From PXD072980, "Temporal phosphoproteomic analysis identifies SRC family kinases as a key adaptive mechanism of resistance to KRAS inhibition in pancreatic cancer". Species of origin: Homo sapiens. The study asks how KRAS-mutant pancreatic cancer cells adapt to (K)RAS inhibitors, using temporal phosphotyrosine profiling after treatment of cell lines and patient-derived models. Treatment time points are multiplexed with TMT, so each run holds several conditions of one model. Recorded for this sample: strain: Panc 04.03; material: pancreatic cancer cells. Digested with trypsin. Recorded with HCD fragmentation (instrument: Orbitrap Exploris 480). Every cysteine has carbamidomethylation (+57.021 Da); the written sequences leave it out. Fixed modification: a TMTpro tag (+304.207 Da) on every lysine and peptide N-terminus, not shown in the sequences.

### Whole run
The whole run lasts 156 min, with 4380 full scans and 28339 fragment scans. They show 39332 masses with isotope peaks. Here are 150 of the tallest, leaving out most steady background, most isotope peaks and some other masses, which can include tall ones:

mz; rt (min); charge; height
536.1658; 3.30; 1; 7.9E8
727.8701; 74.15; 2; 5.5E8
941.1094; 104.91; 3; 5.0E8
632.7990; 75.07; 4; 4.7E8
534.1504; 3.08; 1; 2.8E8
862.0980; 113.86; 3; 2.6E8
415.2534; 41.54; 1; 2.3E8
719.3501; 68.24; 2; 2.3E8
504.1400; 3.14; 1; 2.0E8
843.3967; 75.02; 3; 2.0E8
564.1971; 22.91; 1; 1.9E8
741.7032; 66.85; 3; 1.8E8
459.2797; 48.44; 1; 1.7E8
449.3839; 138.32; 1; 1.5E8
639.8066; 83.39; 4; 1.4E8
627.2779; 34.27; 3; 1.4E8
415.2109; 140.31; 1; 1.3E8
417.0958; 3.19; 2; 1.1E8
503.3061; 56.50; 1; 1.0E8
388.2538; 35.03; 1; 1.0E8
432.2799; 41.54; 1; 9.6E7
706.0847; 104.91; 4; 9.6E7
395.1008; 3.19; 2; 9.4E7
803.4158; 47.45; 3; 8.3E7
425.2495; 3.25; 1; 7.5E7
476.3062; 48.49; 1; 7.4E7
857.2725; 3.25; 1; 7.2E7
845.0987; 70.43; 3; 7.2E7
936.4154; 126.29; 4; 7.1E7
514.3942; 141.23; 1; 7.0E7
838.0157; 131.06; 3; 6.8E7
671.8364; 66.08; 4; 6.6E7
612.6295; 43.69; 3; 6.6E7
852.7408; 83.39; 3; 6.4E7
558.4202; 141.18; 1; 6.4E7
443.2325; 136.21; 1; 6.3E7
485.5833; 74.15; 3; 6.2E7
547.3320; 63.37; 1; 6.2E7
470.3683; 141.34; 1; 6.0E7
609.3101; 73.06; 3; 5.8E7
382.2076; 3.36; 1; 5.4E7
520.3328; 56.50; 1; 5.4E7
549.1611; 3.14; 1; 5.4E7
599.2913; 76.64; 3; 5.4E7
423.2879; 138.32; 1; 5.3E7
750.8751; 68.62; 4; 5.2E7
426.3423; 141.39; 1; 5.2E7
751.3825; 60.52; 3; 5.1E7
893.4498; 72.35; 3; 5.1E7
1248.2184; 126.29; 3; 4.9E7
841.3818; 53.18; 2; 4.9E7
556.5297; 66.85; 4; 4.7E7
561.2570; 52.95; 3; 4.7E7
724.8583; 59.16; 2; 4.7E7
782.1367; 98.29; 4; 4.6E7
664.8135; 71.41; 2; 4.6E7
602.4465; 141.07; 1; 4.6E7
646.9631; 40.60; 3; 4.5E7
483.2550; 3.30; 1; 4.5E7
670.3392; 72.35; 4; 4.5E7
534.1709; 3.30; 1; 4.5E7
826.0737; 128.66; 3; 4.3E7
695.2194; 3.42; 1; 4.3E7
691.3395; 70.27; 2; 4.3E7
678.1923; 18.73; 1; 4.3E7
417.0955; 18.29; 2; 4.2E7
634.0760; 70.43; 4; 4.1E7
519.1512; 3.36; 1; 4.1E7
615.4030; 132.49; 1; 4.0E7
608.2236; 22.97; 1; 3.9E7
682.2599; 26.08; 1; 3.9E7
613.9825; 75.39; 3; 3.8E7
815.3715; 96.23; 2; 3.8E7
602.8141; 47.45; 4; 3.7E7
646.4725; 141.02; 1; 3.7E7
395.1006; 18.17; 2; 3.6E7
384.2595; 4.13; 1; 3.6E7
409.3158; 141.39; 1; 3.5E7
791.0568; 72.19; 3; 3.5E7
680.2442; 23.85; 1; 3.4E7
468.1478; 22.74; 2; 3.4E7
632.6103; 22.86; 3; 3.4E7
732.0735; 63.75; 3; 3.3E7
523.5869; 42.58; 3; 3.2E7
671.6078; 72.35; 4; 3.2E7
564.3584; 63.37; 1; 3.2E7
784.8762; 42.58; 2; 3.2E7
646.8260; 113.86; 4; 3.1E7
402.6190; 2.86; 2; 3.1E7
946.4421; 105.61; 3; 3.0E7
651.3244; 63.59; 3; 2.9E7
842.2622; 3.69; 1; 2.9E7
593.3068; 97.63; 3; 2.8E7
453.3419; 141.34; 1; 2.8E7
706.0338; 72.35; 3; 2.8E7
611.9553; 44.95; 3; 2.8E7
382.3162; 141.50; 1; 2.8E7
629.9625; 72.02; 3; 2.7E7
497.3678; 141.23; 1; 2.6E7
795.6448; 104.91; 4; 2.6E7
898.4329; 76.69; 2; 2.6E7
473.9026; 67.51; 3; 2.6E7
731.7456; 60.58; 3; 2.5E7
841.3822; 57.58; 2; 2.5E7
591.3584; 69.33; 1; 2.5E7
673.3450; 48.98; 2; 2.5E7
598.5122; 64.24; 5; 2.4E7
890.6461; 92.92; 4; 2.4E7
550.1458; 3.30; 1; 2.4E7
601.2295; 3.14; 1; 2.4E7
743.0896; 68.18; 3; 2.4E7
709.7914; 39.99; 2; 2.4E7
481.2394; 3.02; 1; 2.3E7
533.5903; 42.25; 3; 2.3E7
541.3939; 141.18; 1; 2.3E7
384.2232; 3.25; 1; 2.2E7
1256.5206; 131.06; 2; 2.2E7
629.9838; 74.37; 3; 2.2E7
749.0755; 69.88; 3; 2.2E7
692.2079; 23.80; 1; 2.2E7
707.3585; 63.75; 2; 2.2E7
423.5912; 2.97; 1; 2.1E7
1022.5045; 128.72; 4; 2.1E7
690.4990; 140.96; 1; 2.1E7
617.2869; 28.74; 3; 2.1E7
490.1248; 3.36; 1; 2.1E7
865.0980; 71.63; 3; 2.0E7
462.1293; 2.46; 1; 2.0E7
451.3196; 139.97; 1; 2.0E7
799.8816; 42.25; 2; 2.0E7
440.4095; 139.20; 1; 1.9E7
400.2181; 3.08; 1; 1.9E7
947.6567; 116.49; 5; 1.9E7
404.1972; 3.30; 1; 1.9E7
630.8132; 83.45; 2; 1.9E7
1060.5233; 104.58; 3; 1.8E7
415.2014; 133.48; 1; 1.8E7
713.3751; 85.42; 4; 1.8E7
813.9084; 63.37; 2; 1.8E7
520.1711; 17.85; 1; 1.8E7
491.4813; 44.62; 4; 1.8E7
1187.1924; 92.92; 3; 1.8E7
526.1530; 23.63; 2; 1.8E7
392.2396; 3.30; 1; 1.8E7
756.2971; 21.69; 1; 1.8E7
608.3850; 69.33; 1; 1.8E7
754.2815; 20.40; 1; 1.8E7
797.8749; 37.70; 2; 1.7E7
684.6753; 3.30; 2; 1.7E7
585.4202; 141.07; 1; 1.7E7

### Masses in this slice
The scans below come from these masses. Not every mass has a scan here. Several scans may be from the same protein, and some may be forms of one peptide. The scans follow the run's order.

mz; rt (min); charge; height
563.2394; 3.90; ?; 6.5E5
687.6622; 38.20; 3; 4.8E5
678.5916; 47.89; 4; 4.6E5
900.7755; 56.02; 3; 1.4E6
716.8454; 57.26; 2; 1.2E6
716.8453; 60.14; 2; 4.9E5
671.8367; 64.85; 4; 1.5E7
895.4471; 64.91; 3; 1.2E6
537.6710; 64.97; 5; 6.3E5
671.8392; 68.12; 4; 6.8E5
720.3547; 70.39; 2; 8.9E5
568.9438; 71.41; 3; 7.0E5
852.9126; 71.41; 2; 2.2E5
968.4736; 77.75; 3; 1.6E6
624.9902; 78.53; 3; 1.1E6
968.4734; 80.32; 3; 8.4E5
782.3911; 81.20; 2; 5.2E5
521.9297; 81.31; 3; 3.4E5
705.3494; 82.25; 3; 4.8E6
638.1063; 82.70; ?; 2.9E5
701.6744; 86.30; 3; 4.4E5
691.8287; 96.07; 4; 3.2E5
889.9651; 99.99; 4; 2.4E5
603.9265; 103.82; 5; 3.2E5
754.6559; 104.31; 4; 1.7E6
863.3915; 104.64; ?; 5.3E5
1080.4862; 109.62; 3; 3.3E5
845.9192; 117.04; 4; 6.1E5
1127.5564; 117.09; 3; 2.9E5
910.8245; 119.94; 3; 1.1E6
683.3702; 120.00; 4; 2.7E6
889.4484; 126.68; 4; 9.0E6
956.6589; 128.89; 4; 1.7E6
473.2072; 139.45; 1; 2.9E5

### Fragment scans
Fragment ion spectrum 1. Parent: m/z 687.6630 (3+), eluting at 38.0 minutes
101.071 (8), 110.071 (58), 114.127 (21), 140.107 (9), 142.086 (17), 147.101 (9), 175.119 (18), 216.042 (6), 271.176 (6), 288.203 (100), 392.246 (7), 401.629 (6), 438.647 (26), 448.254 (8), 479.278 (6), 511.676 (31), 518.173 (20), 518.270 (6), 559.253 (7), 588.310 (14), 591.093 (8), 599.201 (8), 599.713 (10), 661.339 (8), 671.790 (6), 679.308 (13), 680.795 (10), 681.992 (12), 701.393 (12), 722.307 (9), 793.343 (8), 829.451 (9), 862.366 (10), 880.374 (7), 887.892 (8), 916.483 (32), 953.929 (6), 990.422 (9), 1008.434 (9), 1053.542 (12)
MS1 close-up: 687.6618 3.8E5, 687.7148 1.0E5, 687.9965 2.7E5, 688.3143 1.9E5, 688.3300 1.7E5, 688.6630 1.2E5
Annotated peaks: y2 at 288.203, immonium H at 110.071, y8 at 916.483, y1 at 175.119, y5 at 588.310, y9 at 1053.542, y6 at 701.393, precursor-NH3(3+) at 681.992, b9(2+) at 680.795, b5-H2O at 862.366, b3 at 722.307, b6 at 1008.434, b6-H2O at 990.422, y7 at 829.451, immonium Q at 101.071, b4 at 793.343, y12-H2O(2+) at 661.339, b1 at 392.246, b5 at 880.374, b2 at 479.278, immonium Y(ph) at 216.042, y9-H2O(2+) at 518.270, y2-NH3 at 271.176, b9-H2O(2+) at 671.790
Suggested sequence: SSY(+79.97)ASQHSQLGQDLR
Chance of being right: 99%
Source protein: Plakophilin-4 (PKP4, Q99569)

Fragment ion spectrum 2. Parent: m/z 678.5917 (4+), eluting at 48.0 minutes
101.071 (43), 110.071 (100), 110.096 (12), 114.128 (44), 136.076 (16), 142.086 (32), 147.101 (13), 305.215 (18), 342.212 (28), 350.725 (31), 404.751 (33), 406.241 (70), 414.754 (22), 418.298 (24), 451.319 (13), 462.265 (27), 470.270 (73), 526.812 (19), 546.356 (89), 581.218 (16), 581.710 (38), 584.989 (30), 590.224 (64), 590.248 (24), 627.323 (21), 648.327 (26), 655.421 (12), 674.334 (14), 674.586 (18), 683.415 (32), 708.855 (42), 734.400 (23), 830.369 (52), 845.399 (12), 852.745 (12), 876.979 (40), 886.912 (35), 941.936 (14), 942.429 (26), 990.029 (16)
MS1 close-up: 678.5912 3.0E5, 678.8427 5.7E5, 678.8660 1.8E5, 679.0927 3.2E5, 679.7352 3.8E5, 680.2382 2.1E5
Annotated peaks: immonium H at 110.071, b2 at 546.356, b5(2+) at 470.270, b4(2+) at 406.241, y10(2+) at 830.369, immonium Q at 101.071, y9(2+) at 708.855, y11(2+) at 886.912, y4(2+) at 404.751, b3 at 683.415, b3(2+) at 342.212, y5(2+) at 462.265, b7(2+) at 648.327, y12-NH3(2+) at 942.429, b1 at 418.298, y8(2+) at 627.323, b6(2+) at 526.812, precursor-NH3(4+) M+1 at 674.586, intact tag at 305.215, immonium Y at 136.076, y12-H2O(2+) at 941.936, precursor-NH3(4+) at 674.334, y1 at 451.319, a3 at 655.421
Suggested sequence: LQHQQLY(+79.97)YSQDDSNRK
Chance of being right: 98%
Source protein: Plakophilin-4 (PKP4, Q99569)

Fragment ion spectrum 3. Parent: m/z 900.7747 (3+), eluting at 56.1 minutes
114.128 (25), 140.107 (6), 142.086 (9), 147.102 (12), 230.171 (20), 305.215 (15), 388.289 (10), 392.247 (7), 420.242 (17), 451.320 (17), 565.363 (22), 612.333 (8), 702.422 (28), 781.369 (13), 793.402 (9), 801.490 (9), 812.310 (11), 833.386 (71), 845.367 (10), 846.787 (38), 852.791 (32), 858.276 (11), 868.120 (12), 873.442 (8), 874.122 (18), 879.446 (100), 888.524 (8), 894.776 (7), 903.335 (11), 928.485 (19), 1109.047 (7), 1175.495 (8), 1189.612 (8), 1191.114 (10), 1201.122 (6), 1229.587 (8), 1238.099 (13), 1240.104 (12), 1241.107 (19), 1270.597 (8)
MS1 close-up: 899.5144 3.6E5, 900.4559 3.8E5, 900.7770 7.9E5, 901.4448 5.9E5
Annotated peaks: precursor-CH4SO(3+) at 879.446, y3 at 702.422, y2 at 565.363, y9(2+) at 928.485, b1 at 420.242, y1 at 451.320, intact tag at 305.215, b4-CH4SO at 781.369, precursor-H3PO4(3+) at 868.120, b4 at 845.367, y4 at 801.490, y5 at 888.524, precursor-H2O(3+) at 894.776, a1 at 392.247
Suggested sequence: DM(+15.99)YDKEY(+79.97)YSVHNK
Chance of being right: 55%
Lower-ranked matches: DM(+15.99)YDKEYY(+79.97)SVHNK (prob. 40%)
Same sequence; the site is what is uncertain.
Source protein: Hepatocyte growth factor receptor (MET, P08581)

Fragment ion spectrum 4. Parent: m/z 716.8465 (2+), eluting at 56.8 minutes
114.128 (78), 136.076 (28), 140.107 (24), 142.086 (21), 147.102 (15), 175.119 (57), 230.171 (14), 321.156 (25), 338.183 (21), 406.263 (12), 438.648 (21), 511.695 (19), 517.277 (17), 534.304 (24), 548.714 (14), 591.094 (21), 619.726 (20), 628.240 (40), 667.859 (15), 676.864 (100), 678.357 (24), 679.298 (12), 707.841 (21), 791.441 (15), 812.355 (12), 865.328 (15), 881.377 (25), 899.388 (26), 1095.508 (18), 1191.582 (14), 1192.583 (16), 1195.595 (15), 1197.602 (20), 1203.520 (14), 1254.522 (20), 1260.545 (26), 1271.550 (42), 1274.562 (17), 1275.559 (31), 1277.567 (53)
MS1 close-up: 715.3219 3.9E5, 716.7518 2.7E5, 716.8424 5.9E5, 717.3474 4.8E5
Annotated peaks: y1 at 175.119, immonium Y at 136.076, b4 at 899.388, y2-NH3 at 321.156, b4-H2O at 881.377, y4 at 534.304, precursor-H2O(2+) at 707.841, y2 at 338.183, b6 at 1095.508, y4-NH3 at 517.277, precursor-H3PO4(2+) at 667.859, b1 at 406.263, b3 at 812.355
Suggested sequence: TY(+79.97)YSPVYR
Chance of being right: 60%
Lower-ranked matches: TYY(+79.97)SPVYR (prob. 35%)
Same sequence; the site is what is uncertain.
Source protein: Plakophilin-4 (PKP4, Q99569)

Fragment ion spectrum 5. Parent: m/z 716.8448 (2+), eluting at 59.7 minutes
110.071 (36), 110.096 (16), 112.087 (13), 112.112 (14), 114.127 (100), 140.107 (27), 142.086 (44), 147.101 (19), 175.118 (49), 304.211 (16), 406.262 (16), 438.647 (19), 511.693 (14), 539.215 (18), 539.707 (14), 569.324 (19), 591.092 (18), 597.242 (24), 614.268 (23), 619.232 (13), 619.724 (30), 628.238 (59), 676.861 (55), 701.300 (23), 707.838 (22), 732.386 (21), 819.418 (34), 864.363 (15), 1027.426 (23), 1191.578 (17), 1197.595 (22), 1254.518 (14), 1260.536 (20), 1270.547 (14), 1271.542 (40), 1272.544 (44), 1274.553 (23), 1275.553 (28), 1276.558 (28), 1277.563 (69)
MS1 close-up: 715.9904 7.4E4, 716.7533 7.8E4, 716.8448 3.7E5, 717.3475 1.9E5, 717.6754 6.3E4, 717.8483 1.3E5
Annotated peaks: y1 at 175.118, b4 at 819.418, y4-NH3 at 597.242, y7 at 1027.426, y4 at 614.268, y5 at 701.300, precursor-H2O(2+) at 707.838, b3 at 732.386, b2 at 569.324, b1 at 406.262, y6 at 864.363, immonium R-NH3 at 112.087
Suggested sequence: TYYSPVY(+79.97)R
Chance of being right: 99%
Source protein: Plakophilin-4 (PKP4, Q99569)

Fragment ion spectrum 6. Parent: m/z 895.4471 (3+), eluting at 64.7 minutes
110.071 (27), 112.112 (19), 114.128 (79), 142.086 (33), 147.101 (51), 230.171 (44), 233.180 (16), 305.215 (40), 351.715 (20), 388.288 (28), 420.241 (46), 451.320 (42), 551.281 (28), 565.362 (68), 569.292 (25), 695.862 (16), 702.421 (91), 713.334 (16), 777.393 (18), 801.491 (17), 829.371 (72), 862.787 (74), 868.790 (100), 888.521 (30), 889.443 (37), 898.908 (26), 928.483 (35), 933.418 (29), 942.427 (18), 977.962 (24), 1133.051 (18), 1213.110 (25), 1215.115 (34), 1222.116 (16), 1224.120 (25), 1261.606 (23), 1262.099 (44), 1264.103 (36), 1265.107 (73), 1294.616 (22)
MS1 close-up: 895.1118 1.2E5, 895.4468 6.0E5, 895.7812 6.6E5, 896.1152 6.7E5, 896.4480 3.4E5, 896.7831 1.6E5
Annotated peaks: y3 at 702.421, precursor-H3PO4(3+) at 862.787, b4 at 829.371, y2 at 565.362, b1 at 420.241, y1 at 451.320, intact tag at 305.215, precursor-H2O(3+) at 889.443, y9(2+) at 928.483, y5 at 888.521, b9-H2O(2+) at 933.418, b2 at 551.281, immonium H at 110.071, b8(2+) at 898.908, y7 at 1294.616, y3(2+) at 351.715, b9(2+) at 942.427, y12(2+) at 1133.051, b7(2+) at 777.393, y4 at 801.491, b6(2+) at 695.862
Suggested sequence: DMYDKEYY(+79.97)SVHNK
Chance of being right: 85%
Lower-ranked matches: DMYDKEY(+79.97)YSVHNK (prob. 10%)
Same sequence; the site is what is uncertain.
Source protein: Hepatocyte growth factor receptor (MET, P08581)

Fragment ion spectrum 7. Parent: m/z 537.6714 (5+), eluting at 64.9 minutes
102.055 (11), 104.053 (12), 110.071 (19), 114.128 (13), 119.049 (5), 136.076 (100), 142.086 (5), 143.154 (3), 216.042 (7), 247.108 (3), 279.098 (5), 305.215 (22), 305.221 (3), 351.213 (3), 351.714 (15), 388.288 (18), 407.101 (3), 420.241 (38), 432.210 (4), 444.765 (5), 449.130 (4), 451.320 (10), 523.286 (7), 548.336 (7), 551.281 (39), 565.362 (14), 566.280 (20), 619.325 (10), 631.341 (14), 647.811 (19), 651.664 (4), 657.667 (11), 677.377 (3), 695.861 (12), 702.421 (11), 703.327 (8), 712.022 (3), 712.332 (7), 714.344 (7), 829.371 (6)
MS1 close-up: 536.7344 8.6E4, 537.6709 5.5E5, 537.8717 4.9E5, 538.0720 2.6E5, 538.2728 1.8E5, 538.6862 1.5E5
The same neutral mass as scan 6, at another charge and at about the same time. Shared peaks include scan 6's b1, b2, b4, b6(2+), y1, y2, y3 and y3(2+).
Annotated peaks: immonium Y at 136.076, b2 at 551.281, b1 at 420.241, intact tag at 305.215, y6(2+) at 566.280, y7(2+) at 647.811, immonium H at 110.071, y3(2+) at 351.714, b5(2+) at 631.341, y2 at 565.362, b6(2+) at 695.861, immonium M at 104.053, y3 at 702.421, immonium E at 102.055, y10(3+) at 657.667, y1 at 451.320, y9(3+) at 619.325, y8-H2O(2+) at 703.327, b3 at 714.344, y8(2+) at 712.332, immonium Y(ph) at 216.042, a2 at 523.286, y2-NH3 at 548.336, b4 at 829.371, y5(2+) at 444.765, int. YD at 279.098, y7(3+) at 432.210, int. YY(+79.97) at 407.101, int. DKE at 677.377, y11(3+) at 712.022
Suggested sequence: DMYDKEYY(+79.97)SVHNK
Chance of being right: 90%
Lower-ranked matches: DMYDKEY(+79.97)YSVHNK (prob. 5%)
Same sequence; the site is what is uncertain.
Source protein: Hepatocyte growth factor receptor (MET, P08581)

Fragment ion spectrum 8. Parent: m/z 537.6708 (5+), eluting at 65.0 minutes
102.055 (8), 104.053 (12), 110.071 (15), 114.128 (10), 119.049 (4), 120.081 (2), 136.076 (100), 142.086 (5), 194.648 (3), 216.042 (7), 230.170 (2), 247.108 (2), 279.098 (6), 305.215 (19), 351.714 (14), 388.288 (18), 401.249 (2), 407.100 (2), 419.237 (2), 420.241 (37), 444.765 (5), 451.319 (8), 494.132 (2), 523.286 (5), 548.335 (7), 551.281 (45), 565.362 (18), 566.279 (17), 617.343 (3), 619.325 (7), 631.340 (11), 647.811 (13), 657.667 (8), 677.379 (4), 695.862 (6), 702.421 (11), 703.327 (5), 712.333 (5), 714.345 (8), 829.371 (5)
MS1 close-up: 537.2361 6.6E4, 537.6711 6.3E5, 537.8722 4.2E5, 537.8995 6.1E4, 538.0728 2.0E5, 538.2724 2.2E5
The same neutral mass as scan 6, in a different charge state and at about the same time. Shared peaks include that scan's b1, b2, b4, b6(2+), y1, y2, y3 and y3(2+).
Annotated peaks: immonium Y at 136.076, b2 at 551.281, b1 at 420.241, intact tag at 305.215, y2 at 565.362, y6(2+) at 566.279, immonium H at 110.071, y3(2+) at 351.714, y7(2+) at 647.811, immonium M at 104.053, b5(2+) at 631.340, y3 at 702.421, y10(3+) at 657.667, y1 at 451.319, b3 at 714.345, immonium E at 102.055, y9(3+) at 619.325, immonium Y(ph) at 216.042, y2-NH3 at 548.335, b6(2+) at 695.862, int. YD at 279.098, b4 at 829.371, y8-H2O(2+) at 703.327, y5(2+) at 444.765, y8(2+) at 712.333, a2 at 523.286, int. DKE at 677.379, y4(2+) at 401.249, int. YY(+79.97) at 407.100, int. YY(+79.97)S at 494.132
Suggested sequence: DMYDKEYY(+79.97)SVHNK
Chance of being right: 90%
Lower-ranked matches: DMYDKEY(+79.97)YSVHNK (prob. 10%)
Same sequence; the site is what is uncertain.
Source protein: Hepatocyte growth factor receptor (MET, P08581)

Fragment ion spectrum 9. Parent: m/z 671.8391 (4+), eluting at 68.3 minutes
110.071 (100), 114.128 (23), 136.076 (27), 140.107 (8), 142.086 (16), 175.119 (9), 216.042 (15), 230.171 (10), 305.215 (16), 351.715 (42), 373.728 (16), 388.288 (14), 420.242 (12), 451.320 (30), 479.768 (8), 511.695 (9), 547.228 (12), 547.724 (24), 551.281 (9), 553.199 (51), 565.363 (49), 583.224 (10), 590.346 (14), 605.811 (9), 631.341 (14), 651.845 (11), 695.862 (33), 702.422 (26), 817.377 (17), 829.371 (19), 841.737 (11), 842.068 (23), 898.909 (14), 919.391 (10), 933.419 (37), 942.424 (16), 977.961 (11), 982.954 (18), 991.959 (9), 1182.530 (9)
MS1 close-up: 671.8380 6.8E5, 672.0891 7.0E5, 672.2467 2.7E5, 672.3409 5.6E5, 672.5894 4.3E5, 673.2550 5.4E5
The same neutral mass as scan 7, at another charge, but 3 min later. A modification may sit on another residue here, which would move the fragments between the two sites. Shared peaks include scan 7's b2, b4, b5(2+), b6(2+), y1, y2, y3 and y3(2+).
Annotated peaks: immonium H at 110.071, y2 at 565.363, y3(2+) at 351.715, b9-H2O(2+) at 933.419, b6(2+) at 695.862, y1 at 451.320, immonium Y at 136.076, y3 at 702.422, b4 at 829.371, b10-H2O(2+) at 982.954, b7(2+) at 817.377, intact tag at 305.215, b9(2+) at 942.424, immonium Y(ph) at 216.042, b5(2+) at 631.341, b8(2+) at 898.909, b1 at 420.242, b10(2+) at 991.959, b2 at 551.281
Suggested sequence: DMYDKEY(+79.97)YSVHNK
Chance of being right: 85%
Lower-ranked matches: DMYDKEYY(+79.97)SVHNK (prob. 15%)
Same sequence; the site is what is uncertain.
Source protein: Hepatocyte growth factor receptor (MET, P08581)

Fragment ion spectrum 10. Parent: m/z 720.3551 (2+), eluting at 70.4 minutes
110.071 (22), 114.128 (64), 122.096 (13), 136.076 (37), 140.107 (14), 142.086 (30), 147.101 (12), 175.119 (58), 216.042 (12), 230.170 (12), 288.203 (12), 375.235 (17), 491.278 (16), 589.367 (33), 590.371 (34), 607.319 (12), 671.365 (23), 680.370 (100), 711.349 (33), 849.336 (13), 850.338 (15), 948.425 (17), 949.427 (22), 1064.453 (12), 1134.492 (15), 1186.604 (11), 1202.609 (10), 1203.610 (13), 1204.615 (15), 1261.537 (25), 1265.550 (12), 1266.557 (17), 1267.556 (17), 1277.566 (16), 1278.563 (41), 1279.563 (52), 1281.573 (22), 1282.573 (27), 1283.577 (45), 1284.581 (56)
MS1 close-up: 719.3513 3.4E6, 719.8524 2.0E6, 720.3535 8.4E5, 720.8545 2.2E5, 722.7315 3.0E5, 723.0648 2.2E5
Annotated peaks: y1 at 175.119, precursor-H2O(2+) at 711.349, precursor-H3PO4(2+) at 671.365, y7 at 949.427, y3 at 375.235, b6-H2O at 1134.492, y2 at 288.203
Suggested sequence: WS(+79.97)LT(+79.97)LSLR
Chance of being right: 60%
Source protein: Putative uncharacterized protein GAFA-1 (GAFA1, Q96PS6), if the peptide is right

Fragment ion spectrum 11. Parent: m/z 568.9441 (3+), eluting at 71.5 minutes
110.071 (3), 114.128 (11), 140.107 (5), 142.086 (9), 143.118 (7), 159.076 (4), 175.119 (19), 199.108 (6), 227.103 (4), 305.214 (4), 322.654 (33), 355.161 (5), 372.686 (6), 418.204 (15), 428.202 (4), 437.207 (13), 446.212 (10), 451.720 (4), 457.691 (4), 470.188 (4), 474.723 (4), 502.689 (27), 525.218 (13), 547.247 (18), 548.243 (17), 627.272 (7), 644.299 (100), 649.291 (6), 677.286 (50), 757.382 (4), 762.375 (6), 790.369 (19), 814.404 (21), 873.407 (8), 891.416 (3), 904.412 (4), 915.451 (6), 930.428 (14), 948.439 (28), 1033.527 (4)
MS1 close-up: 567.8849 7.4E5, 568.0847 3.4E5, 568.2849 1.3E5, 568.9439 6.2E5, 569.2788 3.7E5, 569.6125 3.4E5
Annotated peaks: y5 at 644.299, b2 at 677.286, y5(2+) at 322.654, b5 at 948.439, y7 at 814.404, b3 at 790.369, y1 at 175.119, y4 at 547.247, b1 at 548.243, y3 at 418.204, b5-H2O at 930.428, b4-H2O at 873.407, y5-NH3 at 627.272, int. PE-CO at 199.108, a3 at 762.375, a2 at 649.291, y8 at 915.451, int. PEQ at 355.161, int. PE at 227.103, intact tag at 305.214, int. TG at 159.076, y6 at 757.382, int. PEQD at 470.188, b4 at 891.416
Suggested sequence: Y(+79.97)ELTGLPEQDR
Chance of being right: 99%
Source protein: Isoform 4 of Tyrosine-protein kinase ABL2 (ABL2, P42684-4)

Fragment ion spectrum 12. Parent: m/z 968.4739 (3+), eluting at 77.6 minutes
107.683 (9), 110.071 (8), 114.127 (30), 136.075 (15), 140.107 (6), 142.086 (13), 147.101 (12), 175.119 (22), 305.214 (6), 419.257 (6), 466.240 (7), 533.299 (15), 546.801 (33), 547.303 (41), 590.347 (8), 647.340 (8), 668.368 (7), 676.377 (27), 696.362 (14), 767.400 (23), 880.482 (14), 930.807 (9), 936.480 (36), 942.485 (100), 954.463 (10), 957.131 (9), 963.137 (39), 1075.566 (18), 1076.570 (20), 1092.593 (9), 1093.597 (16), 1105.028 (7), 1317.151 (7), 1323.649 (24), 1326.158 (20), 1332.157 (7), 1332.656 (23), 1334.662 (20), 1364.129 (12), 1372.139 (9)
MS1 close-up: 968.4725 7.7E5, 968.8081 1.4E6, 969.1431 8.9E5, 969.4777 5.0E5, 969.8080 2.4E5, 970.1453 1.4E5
Annotated peaks: y8(2+) M+1 at 547.303, y8(2+) at 546.801, y5 at 676.377, b4 at 767.400, y1 at 175.119, y8-NH3 M+1 at 1076.570, y8-NH3 at 1075.566, immonium Y at 136.075, b2 at 533.299, b5 at 880.482, b3 at 696.362, y8 at 1092.593, a3 at 668.368, y3 at 466.240, b1 at 419.257, intact tag at 305.214
Suggested sequence: NNYALNTTATY(+79.97)AEPYRPIQYR
Chance of being right: 55%
Lower-ranked matches: NNYALNT(+79.97)TATYAEPYRPIQYR (prob. 15%); NNYALNTT(+79.97)ATYAEPYRPIQYR (prob. 10%); NNYALNTTAT(+79.97)YAEPYRPIQYR (prob. 10%)
Same sequence; the site is what is uncertain.
Source protein: Plakophilin-4 (PKP4, Q99569)

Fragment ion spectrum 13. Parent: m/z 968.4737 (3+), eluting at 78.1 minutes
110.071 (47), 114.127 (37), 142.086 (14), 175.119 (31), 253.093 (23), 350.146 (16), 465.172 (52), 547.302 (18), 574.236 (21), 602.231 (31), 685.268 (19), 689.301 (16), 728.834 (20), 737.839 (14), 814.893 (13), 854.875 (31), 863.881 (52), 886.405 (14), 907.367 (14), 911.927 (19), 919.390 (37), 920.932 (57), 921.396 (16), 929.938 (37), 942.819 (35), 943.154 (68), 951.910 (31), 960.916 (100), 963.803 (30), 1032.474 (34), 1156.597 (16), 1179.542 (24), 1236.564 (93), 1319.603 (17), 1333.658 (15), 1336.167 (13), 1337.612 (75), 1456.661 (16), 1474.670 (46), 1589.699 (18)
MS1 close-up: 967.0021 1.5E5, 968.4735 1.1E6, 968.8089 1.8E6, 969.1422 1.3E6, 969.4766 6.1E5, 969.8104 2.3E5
Annotated peaks: y1 at 175.119
Suggested sequence: NNY(+79.97)ALNTTATYAEPYRPIQYR
Chance of being right: 50%
Source protein: Plakophilin-4 (PKP4, Q99569), if the peptide is right

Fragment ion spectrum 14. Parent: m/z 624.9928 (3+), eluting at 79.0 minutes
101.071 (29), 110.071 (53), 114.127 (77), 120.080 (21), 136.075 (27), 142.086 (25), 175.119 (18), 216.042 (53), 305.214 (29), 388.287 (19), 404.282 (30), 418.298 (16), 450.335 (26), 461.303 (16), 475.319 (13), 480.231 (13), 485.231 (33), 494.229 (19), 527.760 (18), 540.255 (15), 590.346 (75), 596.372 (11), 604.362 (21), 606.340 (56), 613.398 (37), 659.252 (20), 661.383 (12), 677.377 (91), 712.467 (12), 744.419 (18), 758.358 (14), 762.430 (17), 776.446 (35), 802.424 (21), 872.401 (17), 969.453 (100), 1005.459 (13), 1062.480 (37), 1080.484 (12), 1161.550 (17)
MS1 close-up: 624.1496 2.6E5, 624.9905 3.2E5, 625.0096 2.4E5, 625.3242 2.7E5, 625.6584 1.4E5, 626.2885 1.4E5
Annotated peaks: y7 at 969.453, b4 at 677.377, b3 at 606.340, immonium Y(ph) at 216.042, b5 at 776.446, y7(2+) at 485.231, b1 at 404.282, immonium Q at 101.071, intact tag at 305.214, immonium Y at 136.075, y1 at 175.119, y6 at 872.401, y5 at 758.358, y8-NH3 at 1080.484
Suggested sequence: VSDAVQPNNY(+79.97)LIR
Chance of being right: 99%
Source protein: Plakophilin-4 (PKP4, Q99569)

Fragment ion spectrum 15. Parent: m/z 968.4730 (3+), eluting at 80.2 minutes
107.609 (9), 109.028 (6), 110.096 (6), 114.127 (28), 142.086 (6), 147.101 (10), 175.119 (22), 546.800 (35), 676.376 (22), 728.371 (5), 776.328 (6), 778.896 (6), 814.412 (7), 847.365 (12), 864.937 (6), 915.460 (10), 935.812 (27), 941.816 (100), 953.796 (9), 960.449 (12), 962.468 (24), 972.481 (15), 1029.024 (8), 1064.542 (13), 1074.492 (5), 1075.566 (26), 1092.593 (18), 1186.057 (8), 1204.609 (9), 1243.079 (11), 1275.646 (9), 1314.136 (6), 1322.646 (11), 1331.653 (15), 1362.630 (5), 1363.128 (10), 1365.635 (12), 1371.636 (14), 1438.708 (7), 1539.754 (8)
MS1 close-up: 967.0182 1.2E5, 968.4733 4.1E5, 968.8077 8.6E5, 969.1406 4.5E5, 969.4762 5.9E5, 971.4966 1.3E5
Annotated peaks: y8(2+) at 546.800, precursor-H3PO4(3+) at 935.812, y8-NH3 at 1075.566, precursor-H2O(3+) at 962.468, y1 at 175.119, y5 at 676.376, y8 at 1092.593, y16(2+) at 972.481, y18(2+) at 1064.542, b4 at 847.365, b5 at 960.449, y20(2+) at 1243.079, y15(2+) at 915.460, y10-NH3 at 1275.646, y9-NH3 at 1204.609, y19(2+) at 1186.057, y17(2+) at 1029.024, y12-NH3 at 1539.754, y13(2+) at 814.412, y11-NH3 at 1438.708, b3 at 776.328, y14(2+) at 864.937, y12(2+) at 778.896, y11(2+) at 728.371, b6 at 1074.492
Suggested sequence: NNY(+79.97)ALNTTATYAEPYRPIQYR
Chance of being right: 99%
Source protein: Plakophilin-4 (PKP4, Q99569)

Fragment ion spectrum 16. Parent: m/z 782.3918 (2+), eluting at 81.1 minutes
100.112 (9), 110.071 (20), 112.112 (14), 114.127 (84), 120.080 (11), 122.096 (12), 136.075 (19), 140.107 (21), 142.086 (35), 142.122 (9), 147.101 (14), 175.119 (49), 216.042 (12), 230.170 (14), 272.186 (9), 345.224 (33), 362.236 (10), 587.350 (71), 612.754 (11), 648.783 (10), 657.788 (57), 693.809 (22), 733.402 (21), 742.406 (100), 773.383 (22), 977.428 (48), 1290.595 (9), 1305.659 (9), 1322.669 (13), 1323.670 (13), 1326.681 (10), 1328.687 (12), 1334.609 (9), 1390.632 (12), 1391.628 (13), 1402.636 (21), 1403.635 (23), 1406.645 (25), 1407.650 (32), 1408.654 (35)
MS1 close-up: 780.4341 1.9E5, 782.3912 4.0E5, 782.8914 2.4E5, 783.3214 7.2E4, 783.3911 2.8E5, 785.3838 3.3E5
Annotated peaks: y5 at 587.350, y1 at 175.119, b6 at 977.428, y3 at 345.224, precursor-H2O(2+) at 773.383, precursor-H3PO4(2+) at 733.402, immonium Y at 136.075, immonium Y(ph) at 216.042, b1 at 362.236, b9 at 1290.595
Suggested sequence: GSY(+79.97)GLDLEAVR
Chance of being right: 99%
Source protein: Phosphatidylinositol 3,4,5-trisphosphate 5-phosphatase 2 (INPPL1, O15357)

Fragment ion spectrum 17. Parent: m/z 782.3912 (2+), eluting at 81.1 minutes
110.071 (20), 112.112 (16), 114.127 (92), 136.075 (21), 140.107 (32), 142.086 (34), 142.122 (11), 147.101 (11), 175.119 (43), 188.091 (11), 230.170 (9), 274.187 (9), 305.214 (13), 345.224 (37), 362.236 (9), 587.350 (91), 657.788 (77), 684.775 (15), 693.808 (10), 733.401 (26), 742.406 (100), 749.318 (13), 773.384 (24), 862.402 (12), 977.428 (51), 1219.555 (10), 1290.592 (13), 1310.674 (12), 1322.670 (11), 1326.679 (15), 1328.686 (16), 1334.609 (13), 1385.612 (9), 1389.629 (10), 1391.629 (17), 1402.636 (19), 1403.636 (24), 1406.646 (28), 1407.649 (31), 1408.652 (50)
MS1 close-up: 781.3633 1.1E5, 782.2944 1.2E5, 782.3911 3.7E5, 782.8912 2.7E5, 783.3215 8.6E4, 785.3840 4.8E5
Same precursor as scan 16 and at about the same time. The peaks in common include that scan's b1, b6, b9, y1, y3 and y5.
Annotated peaks: y5 at 587.350, b6 at 977.428, y1 at 175.119, y3 at 345.224, precursor-H3PO4(2+) at 733.401, precursor-H2O(2+) at 773.384, immonium Y at 136.075, b9 at 1290.592, b4 at 749.318, intact tag at 305.214, b5 at 862.402, b8 at 1219.555, b1 at 362.236, y2 at 274.187
Suggested sequence: GSY(+79.97)GLDLEAVR
Chance of being right: 99%
Source protein: Phosphatidylinositol 3,4,5-trisphosphate 5-phosphatase 2 (INPPL1, O15357)

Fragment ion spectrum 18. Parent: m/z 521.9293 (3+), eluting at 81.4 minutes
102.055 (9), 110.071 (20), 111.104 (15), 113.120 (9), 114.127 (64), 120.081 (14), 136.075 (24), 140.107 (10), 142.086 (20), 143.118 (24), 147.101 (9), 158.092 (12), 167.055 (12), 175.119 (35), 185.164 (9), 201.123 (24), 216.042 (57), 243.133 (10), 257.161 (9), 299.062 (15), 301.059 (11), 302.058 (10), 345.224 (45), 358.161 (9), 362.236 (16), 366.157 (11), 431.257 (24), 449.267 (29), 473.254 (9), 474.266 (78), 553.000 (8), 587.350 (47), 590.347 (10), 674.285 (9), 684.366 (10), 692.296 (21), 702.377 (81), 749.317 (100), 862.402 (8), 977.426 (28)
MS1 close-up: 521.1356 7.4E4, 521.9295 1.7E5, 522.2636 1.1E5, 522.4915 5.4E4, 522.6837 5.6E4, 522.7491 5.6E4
Same neutral mass as scan 17, at another charge and at about the same time. Recurring here: that scan's b1, b4, b5, b6, y1, y3 and y5.
Annotated peaks: b4 at 749.317, y6 at 702.377, y4 at 474.266, immonium Y(ph) at 216.042, y5 at 587.350, y3 at 345.224, y1 at 175.119, b2 at 449.267, b6 at 977.426, b2-H2O at 431.257, immonium Y at 136.075, b3 at 692.296, b1 at 362.236, y1-NH3 at 158.092, int. Y(+79.97)G at 301.059, int. LE at 243.133, y6-H2O at 684.366, immonium E at 102.055, b3-H2O at 674.285, int. DLE at 358.161, y2-NH3 at 257.161, b5 at 862.402
Suggested sequence: GSY(+79.97)GLDLEAVR
Chance of being right: 99%
Source protein: Phosphatidylinositol 3,4,5-trisphosphate 5-phosphatase 2 (INPPL1, O15357)

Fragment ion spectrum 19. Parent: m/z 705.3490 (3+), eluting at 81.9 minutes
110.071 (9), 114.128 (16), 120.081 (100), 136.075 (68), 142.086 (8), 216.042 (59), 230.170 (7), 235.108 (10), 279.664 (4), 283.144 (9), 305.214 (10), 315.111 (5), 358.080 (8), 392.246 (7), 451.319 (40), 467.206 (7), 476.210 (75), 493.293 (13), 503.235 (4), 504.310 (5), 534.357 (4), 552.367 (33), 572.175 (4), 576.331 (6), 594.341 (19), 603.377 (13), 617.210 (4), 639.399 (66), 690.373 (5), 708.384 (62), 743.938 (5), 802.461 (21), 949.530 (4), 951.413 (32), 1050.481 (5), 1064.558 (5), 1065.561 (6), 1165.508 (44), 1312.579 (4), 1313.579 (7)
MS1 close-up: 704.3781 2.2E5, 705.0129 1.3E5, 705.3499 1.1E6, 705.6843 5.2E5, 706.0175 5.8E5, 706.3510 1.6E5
Annotated peaks: immonium F at 120.081, immonium Y at 136.075, y3 at 639.399, b4 at 708.384, immonium Y(ph) at 216.042, b7 at 1165.508, y1 at 451.319, y2 at 552.367, b5 at 951.413, y4 at 802.461, b3 at 594.341, b2 at 493.293, intact tag at 305.214, int. NY(+79.97) at 358.080, b1 at 392.246, b3-H2O at 576.331, y6 M+1 at 1065.561, b6 at 1050.481, b4-H2O at 690.373, y6 at 1064.558, int. NY(+79.97)VD at 572.175, y5 at 949.530, b8 at 1312.579, y2-H2O at 534.357
Suggested sequence: STTNY(+79.97)VDFYSTK
Chance of being right: 99%
Source protein: Plakophilin-4 (PKP4, Q99569)

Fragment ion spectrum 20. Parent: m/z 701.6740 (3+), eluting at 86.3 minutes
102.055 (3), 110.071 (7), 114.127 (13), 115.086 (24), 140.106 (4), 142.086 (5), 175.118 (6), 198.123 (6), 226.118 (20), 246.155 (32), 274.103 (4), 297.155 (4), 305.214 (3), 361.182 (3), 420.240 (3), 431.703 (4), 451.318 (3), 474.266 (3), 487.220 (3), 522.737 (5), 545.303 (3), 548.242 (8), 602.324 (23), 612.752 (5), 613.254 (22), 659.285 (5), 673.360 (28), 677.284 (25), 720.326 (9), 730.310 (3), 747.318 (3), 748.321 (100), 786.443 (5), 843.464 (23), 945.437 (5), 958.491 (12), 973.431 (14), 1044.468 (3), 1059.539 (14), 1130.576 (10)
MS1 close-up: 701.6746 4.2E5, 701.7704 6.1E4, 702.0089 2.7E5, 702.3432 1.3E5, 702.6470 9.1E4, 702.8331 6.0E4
Annotated peaks: b3 at 748.321, y2 at 246.155, y7 at 673.360, b2 at 677.284, y9 at 843.464, y6 at 602.324, int. PQ at 226.118, b5 at 973.431, y11 at 1059.539, y10 at 958.491, y12 at 1130.576, a3 at 720.326, b1 at 548.242, y1 at 175.118, int. PQ-CO at 198.123, y8 at 786.443, a5 at 945.437, int. TDG at 274.103, int. APQ at 297.155, b3-H2O at 730.310, intact tag at 305.214, y5 at 545.303, y4 at 474.266, b6 at 1044.468, y3 at 361.182, immonium E at 102.055
Suggested sequence: Y(+79.97)EAPQATDGLAGALDAR
Chance of being right: 99%
Source protein: Target of Myb1 membrane trafficking protein (TOM1, O60784)

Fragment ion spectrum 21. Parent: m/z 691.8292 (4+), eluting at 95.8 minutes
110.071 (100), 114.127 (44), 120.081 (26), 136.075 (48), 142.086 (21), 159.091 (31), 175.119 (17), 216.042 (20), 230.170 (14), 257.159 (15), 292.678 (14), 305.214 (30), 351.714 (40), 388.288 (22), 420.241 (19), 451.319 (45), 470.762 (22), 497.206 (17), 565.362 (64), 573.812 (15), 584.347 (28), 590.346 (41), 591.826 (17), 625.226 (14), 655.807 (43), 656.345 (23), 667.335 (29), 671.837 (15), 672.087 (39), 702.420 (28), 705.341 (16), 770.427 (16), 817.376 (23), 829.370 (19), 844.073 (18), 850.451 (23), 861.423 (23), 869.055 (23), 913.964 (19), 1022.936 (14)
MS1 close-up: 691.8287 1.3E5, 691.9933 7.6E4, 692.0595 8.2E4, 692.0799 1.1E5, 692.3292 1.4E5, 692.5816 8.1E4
Against scan 9, the neutral mass is about 79.96 Da heavier. The peaks in common include scan 9's b1, b4, b7(2+), y1, y2, y3 and y3(2+).
Annotated peaks: immonium H at 110.071, y2 at 565.362, immonium Y at 136.075, y1 at 451.319, y3(2+) at 351.714, intact tag at 305.214, precursor-H3PO4(4+) at 667.335, y3 at 702.420, b7(2+) at 817.376, immonium Y(ph) at 216.042, b1 at 420.241, b4 at 829.370, b10-H2O(2+) at 1022.936
Suggested sequence: DMYDKEY(+79.97)Y(+79.97)SVHNK
Chance of being right: 85%
Lower-ranked matches: DMY(+79.97)DKEYY(+79.97)SVHNK (prob. 5%); DMYDKEY(+79.97)YS(+79.97)VHNK (prob. 5%)
Same sequence; the site is what is uncertain.
Source protein: Hepatocyte growth factor receptor (MET, P08581)

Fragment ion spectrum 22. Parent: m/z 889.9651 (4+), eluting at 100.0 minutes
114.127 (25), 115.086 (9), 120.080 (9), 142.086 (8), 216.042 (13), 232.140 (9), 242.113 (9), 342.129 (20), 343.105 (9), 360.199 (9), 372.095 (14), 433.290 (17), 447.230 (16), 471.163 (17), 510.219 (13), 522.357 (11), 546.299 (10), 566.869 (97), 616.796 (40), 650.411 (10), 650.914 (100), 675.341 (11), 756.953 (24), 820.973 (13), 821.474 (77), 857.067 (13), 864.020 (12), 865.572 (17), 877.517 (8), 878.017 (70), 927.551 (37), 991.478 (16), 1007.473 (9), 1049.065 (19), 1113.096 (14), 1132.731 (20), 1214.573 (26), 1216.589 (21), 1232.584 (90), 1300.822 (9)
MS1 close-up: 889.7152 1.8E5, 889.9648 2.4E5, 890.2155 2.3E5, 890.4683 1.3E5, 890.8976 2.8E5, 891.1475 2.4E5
Annotated peaks: nothing assigned
Suggested sequence: unidentified

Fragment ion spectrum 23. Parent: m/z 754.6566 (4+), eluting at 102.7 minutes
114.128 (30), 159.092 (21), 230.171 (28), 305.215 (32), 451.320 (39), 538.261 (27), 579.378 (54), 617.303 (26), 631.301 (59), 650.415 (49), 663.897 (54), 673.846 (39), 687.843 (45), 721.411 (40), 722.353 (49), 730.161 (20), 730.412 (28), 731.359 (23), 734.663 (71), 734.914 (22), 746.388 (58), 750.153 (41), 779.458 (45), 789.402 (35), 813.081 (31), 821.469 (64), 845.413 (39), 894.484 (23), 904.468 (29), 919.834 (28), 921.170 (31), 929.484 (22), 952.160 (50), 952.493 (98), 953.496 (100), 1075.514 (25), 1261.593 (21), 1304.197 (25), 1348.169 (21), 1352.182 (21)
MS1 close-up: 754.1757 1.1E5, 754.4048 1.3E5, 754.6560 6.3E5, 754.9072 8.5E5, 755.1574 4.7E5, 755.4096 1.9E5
Annotated peaks: y10(2+) at 821.469, b6(2+) at 631.301, b12(3+) at 746.388, y7(2+) at 663.897, y3 at 579.378, b8-H2O(2+) at 722.353, y4 at 650.415, y5 at 779.458, b7(2+) at 687.843, precursor-H2O(4+) at 750.153, y8(2+) at 721.411, b10(2+) at 845.413, y1 at 451.320, b13(3+) at 789.402, intact tag at 305.215, b14(3+) at 813.081, precursor-H3PO4(4+) M+1 at 730.412, b5(2+) at 538.261, b5 at 1075.514, y6 at 894.484, b8(2+) at 731.359, immonium W at 159.092, b6 at 1261.593, precursor-H3PO4(4+) at 730.161
Suggested sequence: ERLY(+79.97)EWISIDKDEAGAK
Chance of being right: 99%
Source protein: Phosphatidylinositol 3,4,5-trisphosphate 5-phosphatase 2 (INPPL1, O15357)

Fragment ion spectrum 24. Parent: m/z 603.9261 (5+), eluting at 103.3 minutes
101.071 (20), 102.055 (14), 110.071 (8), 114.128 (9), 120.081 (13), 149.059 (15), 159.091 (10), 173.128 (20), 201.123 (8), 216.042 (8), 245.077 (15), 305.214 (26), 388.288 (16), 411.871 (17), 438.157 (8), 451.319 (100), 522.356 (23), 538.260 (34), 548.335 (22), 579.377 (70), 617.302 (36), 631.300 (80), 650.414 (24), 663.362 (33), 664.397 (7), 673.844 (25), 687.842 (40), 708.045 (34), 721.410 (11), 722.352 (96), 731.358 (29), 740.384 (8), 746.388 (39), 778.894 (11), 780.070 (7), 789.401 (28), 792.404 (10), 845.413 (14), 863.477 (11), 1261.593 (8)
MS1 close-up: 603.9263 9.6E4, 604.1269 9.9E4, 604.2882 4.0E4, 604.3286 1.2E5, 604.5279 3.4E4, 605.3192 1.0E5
The same neutral mass as scan 23, at another charge. Recurring here: that scan's b8(2+), b10(2+), b12(3+), b13(3+), y1, y3, y4 and y8(2+).
Annotated peaks: y1 at 451.319, b8-H2O(2+) at 722.352, b6(2+) at 631.300, y3 at 579.377, b7(2+) at 687.842, b12(3+) at 746.388, b11(3+) at 708.045, b5(2+) at 538.260, int. DKD at 663.362, b8(2+) at 731.358, b13(3+) at 789.401, intact tag at 305.214, y4 at 650.414, y2 at 522.356, int. DK at 548.335, int. IS-CO at 173.128, int. DE at 245.077, immonium E at 102.055, b10(2+) at 845.413, b9-H2O(2+) at 778.894, y8(2+) at 721.410, immonium W at 159.091, int. DKDE at 792.404, int. IS at 201.123, b6 at 1261.593, immonium Y(ph) at 216.042
Suggested sequence: ERLY(+79.97)EWISIDKDEAGAK
Chance of being right: 99%
Source protein: Phosphatidylinositol 3,4,5-trisphosphate 5-phosphatase 2 (INPPL1, O15357)

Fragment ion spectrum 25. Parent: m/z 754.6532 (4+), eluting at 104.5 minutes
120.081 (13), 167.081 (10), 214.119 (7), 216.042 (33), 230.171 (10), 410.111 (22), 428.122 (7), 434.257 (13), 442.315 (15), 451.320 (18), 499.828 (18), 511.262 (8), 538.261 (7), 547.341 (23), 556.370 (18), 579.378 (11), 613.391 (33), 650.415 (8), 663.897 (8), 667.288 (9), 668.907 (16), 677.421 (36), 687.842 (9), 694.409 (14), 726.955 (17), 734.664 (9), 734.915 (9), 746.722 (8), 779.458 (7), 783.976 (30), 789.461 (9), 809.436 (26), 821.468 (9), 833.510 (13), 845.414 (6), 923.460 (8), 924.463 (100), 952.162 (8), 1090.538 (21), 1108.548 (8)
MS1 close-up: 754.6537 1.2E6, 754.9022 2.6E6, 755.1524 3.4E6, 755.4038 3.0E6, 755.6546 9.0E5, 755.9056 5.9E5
The same neutral mass as scan 24, in a different charge state. The peaks in common include scan 24's b5(2+), b7(2+), b10(2+), y1, y3 and y4.
Annotated peaks: immonium Y(ph) at 216.042, y1 at 451.320, b1 at 434.257, y3 at 579.378, b7(2+) at 687.842, y10(2+) at 821.468, y7(2+) at 663.897, y4 at 650.415, b5(2+) at 538.261, y5 at 779.458, b10(2+) at 845.414
Suggested sequence: ERLY(+79.97)EWISIDKDEAGAK
Chance of being right: 99%
Source protein: Phosphatidylinositol 3,4,5-trisphosphate 5-phosphatase 2 (INPPL1, O15357)

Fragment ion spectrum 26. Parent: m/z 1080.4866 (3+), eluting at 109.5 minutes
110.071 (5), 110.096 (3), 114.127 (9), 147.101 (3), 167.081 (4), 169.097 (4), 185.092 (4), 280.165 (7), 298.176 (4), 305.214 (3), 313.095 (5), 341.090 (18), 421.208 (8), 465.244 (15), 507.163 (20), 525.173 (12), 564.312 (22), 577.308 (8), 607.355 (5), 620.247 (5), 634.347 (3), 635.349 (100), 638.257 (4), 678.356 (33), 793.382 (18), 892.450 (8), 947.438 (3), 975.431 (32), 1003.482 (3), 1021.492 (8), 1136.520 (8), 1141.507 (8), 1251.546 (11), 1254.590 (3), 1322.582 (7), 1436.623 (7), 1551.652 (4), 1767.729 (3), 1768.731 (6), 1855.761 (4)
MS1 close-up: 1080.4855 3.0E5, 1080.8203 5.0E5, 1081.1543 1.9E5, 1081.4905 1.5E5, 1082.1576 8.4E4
Annotated peaks: b3 at 635.349, y6 at 678.356, b5 at 975.431, b2 at 564.312, y7 at 793.382, int. PY(+79.97) at 341.090, b1 at 465.244, int. PY(+79.97)PS at 525.173, y11 at 1251.546, y10 at 1136.520, y5 at 577.308, y9 at 1021.492, y8 at 892.450, y4 at 421.208, b7-H2O at 1141.507, int. PSL-H2O at 280.165, y13 at 1436.623, y12 at 1322.582, y16 M+1 at 1768.731, a3 at 607.355, int. PY(+79.97)-CO at 313.095, int. PY(+79.97)PSL at 638.257, y14 at 1551.652, int. PS at 185.092, int. AP at 169.097, int. PS-H2O at 167.081, int. PSL at 298.176, intact tag at 305.214, y16 at 1767.729, y9-H2O at 1003.482, b8-H2O at 1254.590, a5 at 947.438
Suggested sequence: CVAPY(+79.97)PSLLSSEDNADDEVDTRPASF
Chance of being right: 99%
Source protein: Hepatocyte growth factor receptor (MET, P08581)

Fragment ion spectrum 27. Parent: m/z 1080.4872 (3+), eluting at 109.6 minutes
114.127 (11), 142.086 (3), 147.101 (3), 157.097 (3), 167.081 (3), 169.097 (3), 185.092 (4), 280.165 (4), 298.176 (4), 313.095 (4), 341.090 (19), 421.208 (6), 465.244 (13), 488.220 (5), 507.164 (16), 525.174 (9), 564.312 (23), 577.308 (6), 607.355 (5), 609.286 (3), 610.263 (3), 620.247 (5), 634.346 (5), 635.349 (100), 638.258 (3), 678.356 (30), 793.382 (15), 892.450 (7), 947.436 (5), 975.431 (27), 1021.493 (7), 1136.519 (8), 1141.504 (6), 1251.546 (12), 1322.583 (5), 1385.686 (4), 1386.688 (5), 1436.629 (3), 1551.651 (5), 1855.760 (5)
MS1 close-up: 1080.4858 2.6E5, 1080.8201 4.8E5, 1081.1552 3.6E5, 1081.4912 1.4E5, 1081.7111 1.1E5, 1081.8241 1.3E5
The same precursor as scan 26 and at about the same time. Recurring here: scan 26's y7, y8, y9, y10, y11, y12, y13 and y14.
Annotated peaks: b3 at 635.349, y6 at 678.356, b5 at 975.431, b2 at 564.312, int. PY(+79.97) at 341.090, y7 at 793.382, b1 at 465.244, y11 at 1251.546, int. PY(+79.97)PS at 525.174, y10 at 1136.519, y8 at 892.450, y9 at 1021.493, y5 at 577.308, b7-H2O at 1141.504, y4 at 421.208, y14 at 1551.651, y12 at 1322.583, a5 at 947.436, a3 at 607.355, b9 M+1 at 1386.688, int. PY(+79.97)-CO at 313.095, b9 at 1385.686, int. PSL at 298.176, int. PSL-H2O at 280.165, int. PS at 185.092, y13 at 1436.629, int. AP at 169.097, int. PS-H2O at 167.081, int. PS-CO at 157.097, int. PY(+79.97)PSL at 638.258
Suggested sequence: CVAPY(+79.97)PSLLSSEDNADDEVDTRPASF
Chance of being right: 99%
Source protein: Hepatocyte growth factor receptor (MET, P08581)

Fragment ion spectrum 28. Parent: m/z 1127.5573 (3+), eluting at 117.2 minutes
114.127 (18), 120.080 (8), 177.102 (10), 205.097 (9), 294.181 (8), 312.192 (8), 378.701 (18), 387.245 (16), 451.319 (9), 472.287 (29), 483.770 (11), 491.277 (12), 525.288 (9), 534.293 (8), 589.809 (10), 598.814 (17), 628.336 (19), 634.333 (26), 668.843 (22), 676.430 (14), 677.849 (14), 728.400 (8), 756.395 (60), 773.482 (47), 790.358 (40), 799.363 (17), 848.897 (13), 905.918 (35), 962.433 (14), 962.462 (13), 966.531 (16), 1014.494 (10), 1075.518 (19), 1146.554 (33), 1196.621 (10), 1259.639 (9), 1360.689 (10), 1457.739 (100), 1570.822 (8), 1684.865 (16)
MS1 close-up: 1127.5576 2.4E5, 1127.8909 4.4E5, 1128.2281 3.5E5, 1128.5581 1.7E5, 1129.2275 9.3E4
Annotated peaks: y13 at 1457.739, b4 at 756.395, b11-H2O(2+) at 790.358, b13(2+) at 905.918, y10 at 1146.554, y4 at 472.287, b9(2+) at 634.333, b10-H2O(2+) at 668.843, y9 at 1075.518, b3 at 628.336, b4(2+) at 378.701, b11(2+) at 799.363, b8(2+) at 598.814, y15 at 1684.865, b6 at 966.531, y8 at 962.433, b10(2+) at 677.849, b14(2+) at 962.462, b12(2+) at 848.897, b2 at 491.277, b6(2+) at 483.770, y12 at 1360.689, b8 at 1196.621, b8-H2O(2+) at 589.809, b7-H2O(2+) at 525.288, y11 at 1259.639, int. PLT-H2O at 294.181, a4 at 728.400, y14 at 1570.822, b7(2+) at 534.293, int. PLT at 312.192
Suggested sequence: ADHQPLTEASY(+79.97)VNLPTIALCNTDSPLR
Chance of being right: 95%
Source protein: Small ribosomal subunit protein uS2B (RPSA2, A0A8I5KQE6) (or a close relative)

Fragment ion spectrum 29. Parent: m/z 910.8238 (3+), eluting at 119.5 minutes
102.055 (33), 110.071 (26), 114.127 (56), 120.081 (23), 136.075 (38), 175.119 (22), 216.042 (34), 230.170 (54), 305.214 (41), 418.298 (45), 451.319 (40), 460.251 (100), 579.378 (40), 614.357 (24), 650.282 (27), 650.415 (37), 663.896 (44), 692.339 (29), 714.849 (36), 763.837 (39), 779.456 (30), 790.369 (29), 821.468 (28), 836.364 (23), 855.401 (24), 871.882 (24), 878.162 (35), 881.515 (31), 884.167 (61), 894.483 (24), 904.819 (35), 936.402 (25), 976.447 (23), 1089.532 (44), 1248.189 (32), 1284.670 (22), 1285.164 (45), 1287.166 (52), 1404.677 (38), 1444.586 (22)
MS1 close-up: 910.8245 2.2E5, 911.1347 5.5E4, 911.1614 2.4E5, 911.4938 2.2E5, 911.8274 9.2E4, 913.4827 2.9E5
Against scan 25, the neutral mass is about 285.13 Da lighter. Shared peaks include that scan's y1, y3, y4, y5, y7(2+) and y10(2+).
Annotated peaks: b1 at 418.298, y7(2+) at 663.896, b5 at 1089.532, intact tag at 305.214, y3 at 579.378, y1 at 451.319, b8 at 1404.677, immonium Y at 136.075, y4 at 650.415, precursor-H2O(3+) at 904.819, precursor-H3PO4(3+) at 878.162, immonium Y(ph) at 216.042, immonium E at 102.055, y5 at 779.456, b3 at 790.369, y10(2+) at 821.468, y6 at 894.483, b4 at 976.447
Suggested sequence: LY(+79.97)EWISIDKDEAGAK
Chance of being right: 99%
Source protein: Phosphatidylinositol 3,4,5-trisphosphate 5-phosphatase 2 (INPPL1, O15357)

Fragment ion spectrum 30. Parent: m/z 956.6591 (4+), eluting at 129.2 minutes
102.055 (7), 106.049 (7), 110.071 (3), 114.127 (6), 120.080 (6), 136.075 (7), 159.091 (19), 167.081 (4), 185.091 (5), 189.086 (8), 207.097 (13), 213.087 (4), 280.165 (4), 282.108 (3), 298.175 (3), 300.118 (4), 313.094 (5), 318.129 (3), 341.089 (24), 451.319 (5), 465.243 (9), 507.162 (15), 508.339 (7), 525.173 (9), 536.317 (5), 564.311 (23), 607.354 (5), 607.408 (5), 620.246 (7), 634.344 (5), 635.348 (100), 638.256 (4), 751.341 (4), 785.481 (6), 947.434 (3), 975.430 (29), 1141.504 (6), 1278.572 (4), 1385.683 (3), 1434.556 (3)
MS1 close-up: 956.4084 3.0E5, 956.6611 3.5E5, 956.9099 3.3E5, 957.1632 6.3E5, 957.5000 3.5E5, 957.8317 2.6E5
Annotated peaks: b3 at 635.348, b5 at 975.430, int. PY(+79.97) at 341.089, b2 at 564.311, immonium W at 159.091, y2 at 207.097, int. PY(+79.97)PS at 525.173, b1 at 465.243, y2-H2O at 189.086, immonium Y at 136.075, y1 at 106.049, immonium E at 102.055, immonium F at 120.080, b7-H2O at 1141.504, int. PS at 185.091, a3 at 607.354, a2 at 536.317, int. PY(+79.97)-CO at 313.094, y11-H3PO4 at 1278.572, int. PY(+79.97)PSLL at 751.341, int. PY(+79.97)PSL at 638.256, int. PS-H2O at 167.081, int. PSL-H2O at 280.165, y3-H2O at 318.129, b9 at 1385.683, int. PSL at 298.175, a5 at 947.434
Suggested sequence: CVAPY(+79.97)PSLLSSEDNADDEVDTRPAS(+79.97)FWETS at M+1
Chance of being right: 35%
Lower-ranked matches: CVAPY(+79.97)PSLLSSEDNADDEVDT(+79.97)RPASFWETS at M+1 (prob. 30%); CVAPY(+79.97)PSLLSS(+79.97)EDNADDEVDTRPASFWETS at M+1 (prob. 10%); CVAPY(+79.97)PS(+79.97)LLSSEDNADDEVDTRPASFWETS at M+1 (prob. 5%)
Same sequence; the site is what is uncertain.
Source protein: Hepatocyte growth factor receptor (MET, P08581), if the peptide is right

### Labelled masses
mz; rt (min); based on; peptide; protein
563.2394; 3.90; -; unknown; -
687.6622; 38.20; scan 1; SSY(+79.97)ASQHSQLGQDLR; PKP4
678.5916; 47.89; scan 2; LQHQQLY(+79.97)YSQDDSNRK; PKP4
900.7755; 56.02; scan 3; DM(+15.99)YDKEY(+79.97)YSVHNK (site uncertain); MET
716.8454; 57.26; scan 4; TY(+79.97)YSPVYR (site uncertain); PKP4
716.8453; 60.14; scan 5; TYYSPVY(+79.97)R; PKP4
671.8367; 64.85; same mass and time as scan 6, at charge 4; DMYDKEYY(+79.97)SVHNK (site uncertain); MET
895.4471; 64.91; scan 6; DMYDKEYY(+79.97)SVHNK (site uncertain); MET
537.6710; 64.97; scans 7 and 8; DMYDKEYY(+79.97)SVHNK (site uncertain); MET
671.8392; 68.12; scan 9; DMYDKEY(+79.97)YSVHNK (site uncertain); MET
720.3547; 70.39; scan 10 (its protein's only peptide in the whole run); WS(+79.97)LT(+79.97)LSLR (uncertain); GAFA1, if the peptide is right (rests on one peptide)
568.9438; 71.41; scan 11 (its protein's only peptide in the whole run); Y(+79.97)ELTGLPEQDR; ABL2 (rests on one peptide)
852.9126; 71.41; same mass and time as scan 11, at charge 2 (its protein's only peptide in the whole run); Y(+79.97)ELTGLPEQDR; ABL2 (rests on one peptide)
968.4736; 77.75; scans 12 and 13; NNYALNTTATY(+79.97)AEPYRPIQYR (site uncertain); PKP4
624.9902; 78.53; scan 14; VSDAVQPNNY(+79.97)LIR; PKP4
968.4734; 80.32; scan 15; NNY(+79.97)ALNTTATYAEPYRPIQYR; PKP4
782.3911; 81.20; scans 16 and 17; GSY(+79.97)GLDLEAVR; INPPL1
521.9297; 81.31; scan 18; GSY(+79.97)GLDLEAVR; INPPL1
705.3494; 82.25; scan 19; STTNY(+79.97)VDFYSTK; PKP4
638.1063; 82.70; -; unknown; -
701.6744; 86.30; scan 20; Y(+79.97)EAPQATDGLAGALDAR; TOM1
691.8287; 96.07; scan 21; DMYDKEY(+79.97)Y(+79.97)SVHNK (site uncertain); MET
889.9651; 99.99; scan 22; unknown; -
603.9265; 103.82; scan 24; ERLY(+79.97)EWISIDKDEAGAK; INPPL1
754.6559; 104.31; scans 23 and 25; ERLY(+79.97)EWISIDKDEAGAK; INPPL1
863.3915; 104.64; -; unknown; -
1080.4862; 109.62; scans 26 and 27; CVAPY(+79.97)PSLLSSEDNADDEVDTRPASF; MET
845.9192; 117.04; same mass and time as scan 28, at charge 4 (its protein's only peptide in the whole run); ADHQPLTEASY(+79.97)VNLPTIALCNTDSPLR; RPSA2 (or a close relative) (rests on one peptide)
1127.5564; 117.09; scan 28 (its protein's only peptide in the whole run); ADHQPLTEASY(+79.97)VNLPTIALCNTDSPLR; RPSA2 (or a close relative) (rests on one peptide)
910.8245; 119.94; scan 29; LY(+79.97)EWISIDKDEAGAK; INPPL1
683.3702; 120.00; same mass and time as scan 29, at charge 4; LY(+79.97)EWISIDKDEAGAK; INPPL1
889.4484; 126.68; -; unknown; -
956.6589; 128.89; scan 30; CVAPY(+79.97)PSLLSSEDNADDEVDTRPAS(+79.97)FWETS at M+1 (only a guess); MET, if the peptide is right
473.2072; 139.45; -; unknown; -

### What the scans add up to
- Scans 1, 2, 4, 5, 12, 14, 15 and 19: 6 peptides of Plakophilin-4 (PKP4, Q99569). These scans cover residues 105-117, 388-402, 419-426, 468-488, 1109-1124 and 1164-1175 of its 1192 residues. Scan 13 may belong here too.
- Scans 3, 6, 7, 8, 9, 21, 26 and 27: 2 peptides of Hepatocyte growth factor receptor (MET, P08581). These scans cover residues 1228-1240 and 1361-1386 of its 1390 residues. Scan 30 may belong here too.
- Scans 16, 17, 18, 23, 24, 25 and 29: 3 peptides of Phosphatidylinositol 3,4,5-trisphosphate 5-phosphatase 2 (INPPL1, O15357). These scans cover residues 188-198 and 883-899 of its 1258 residues.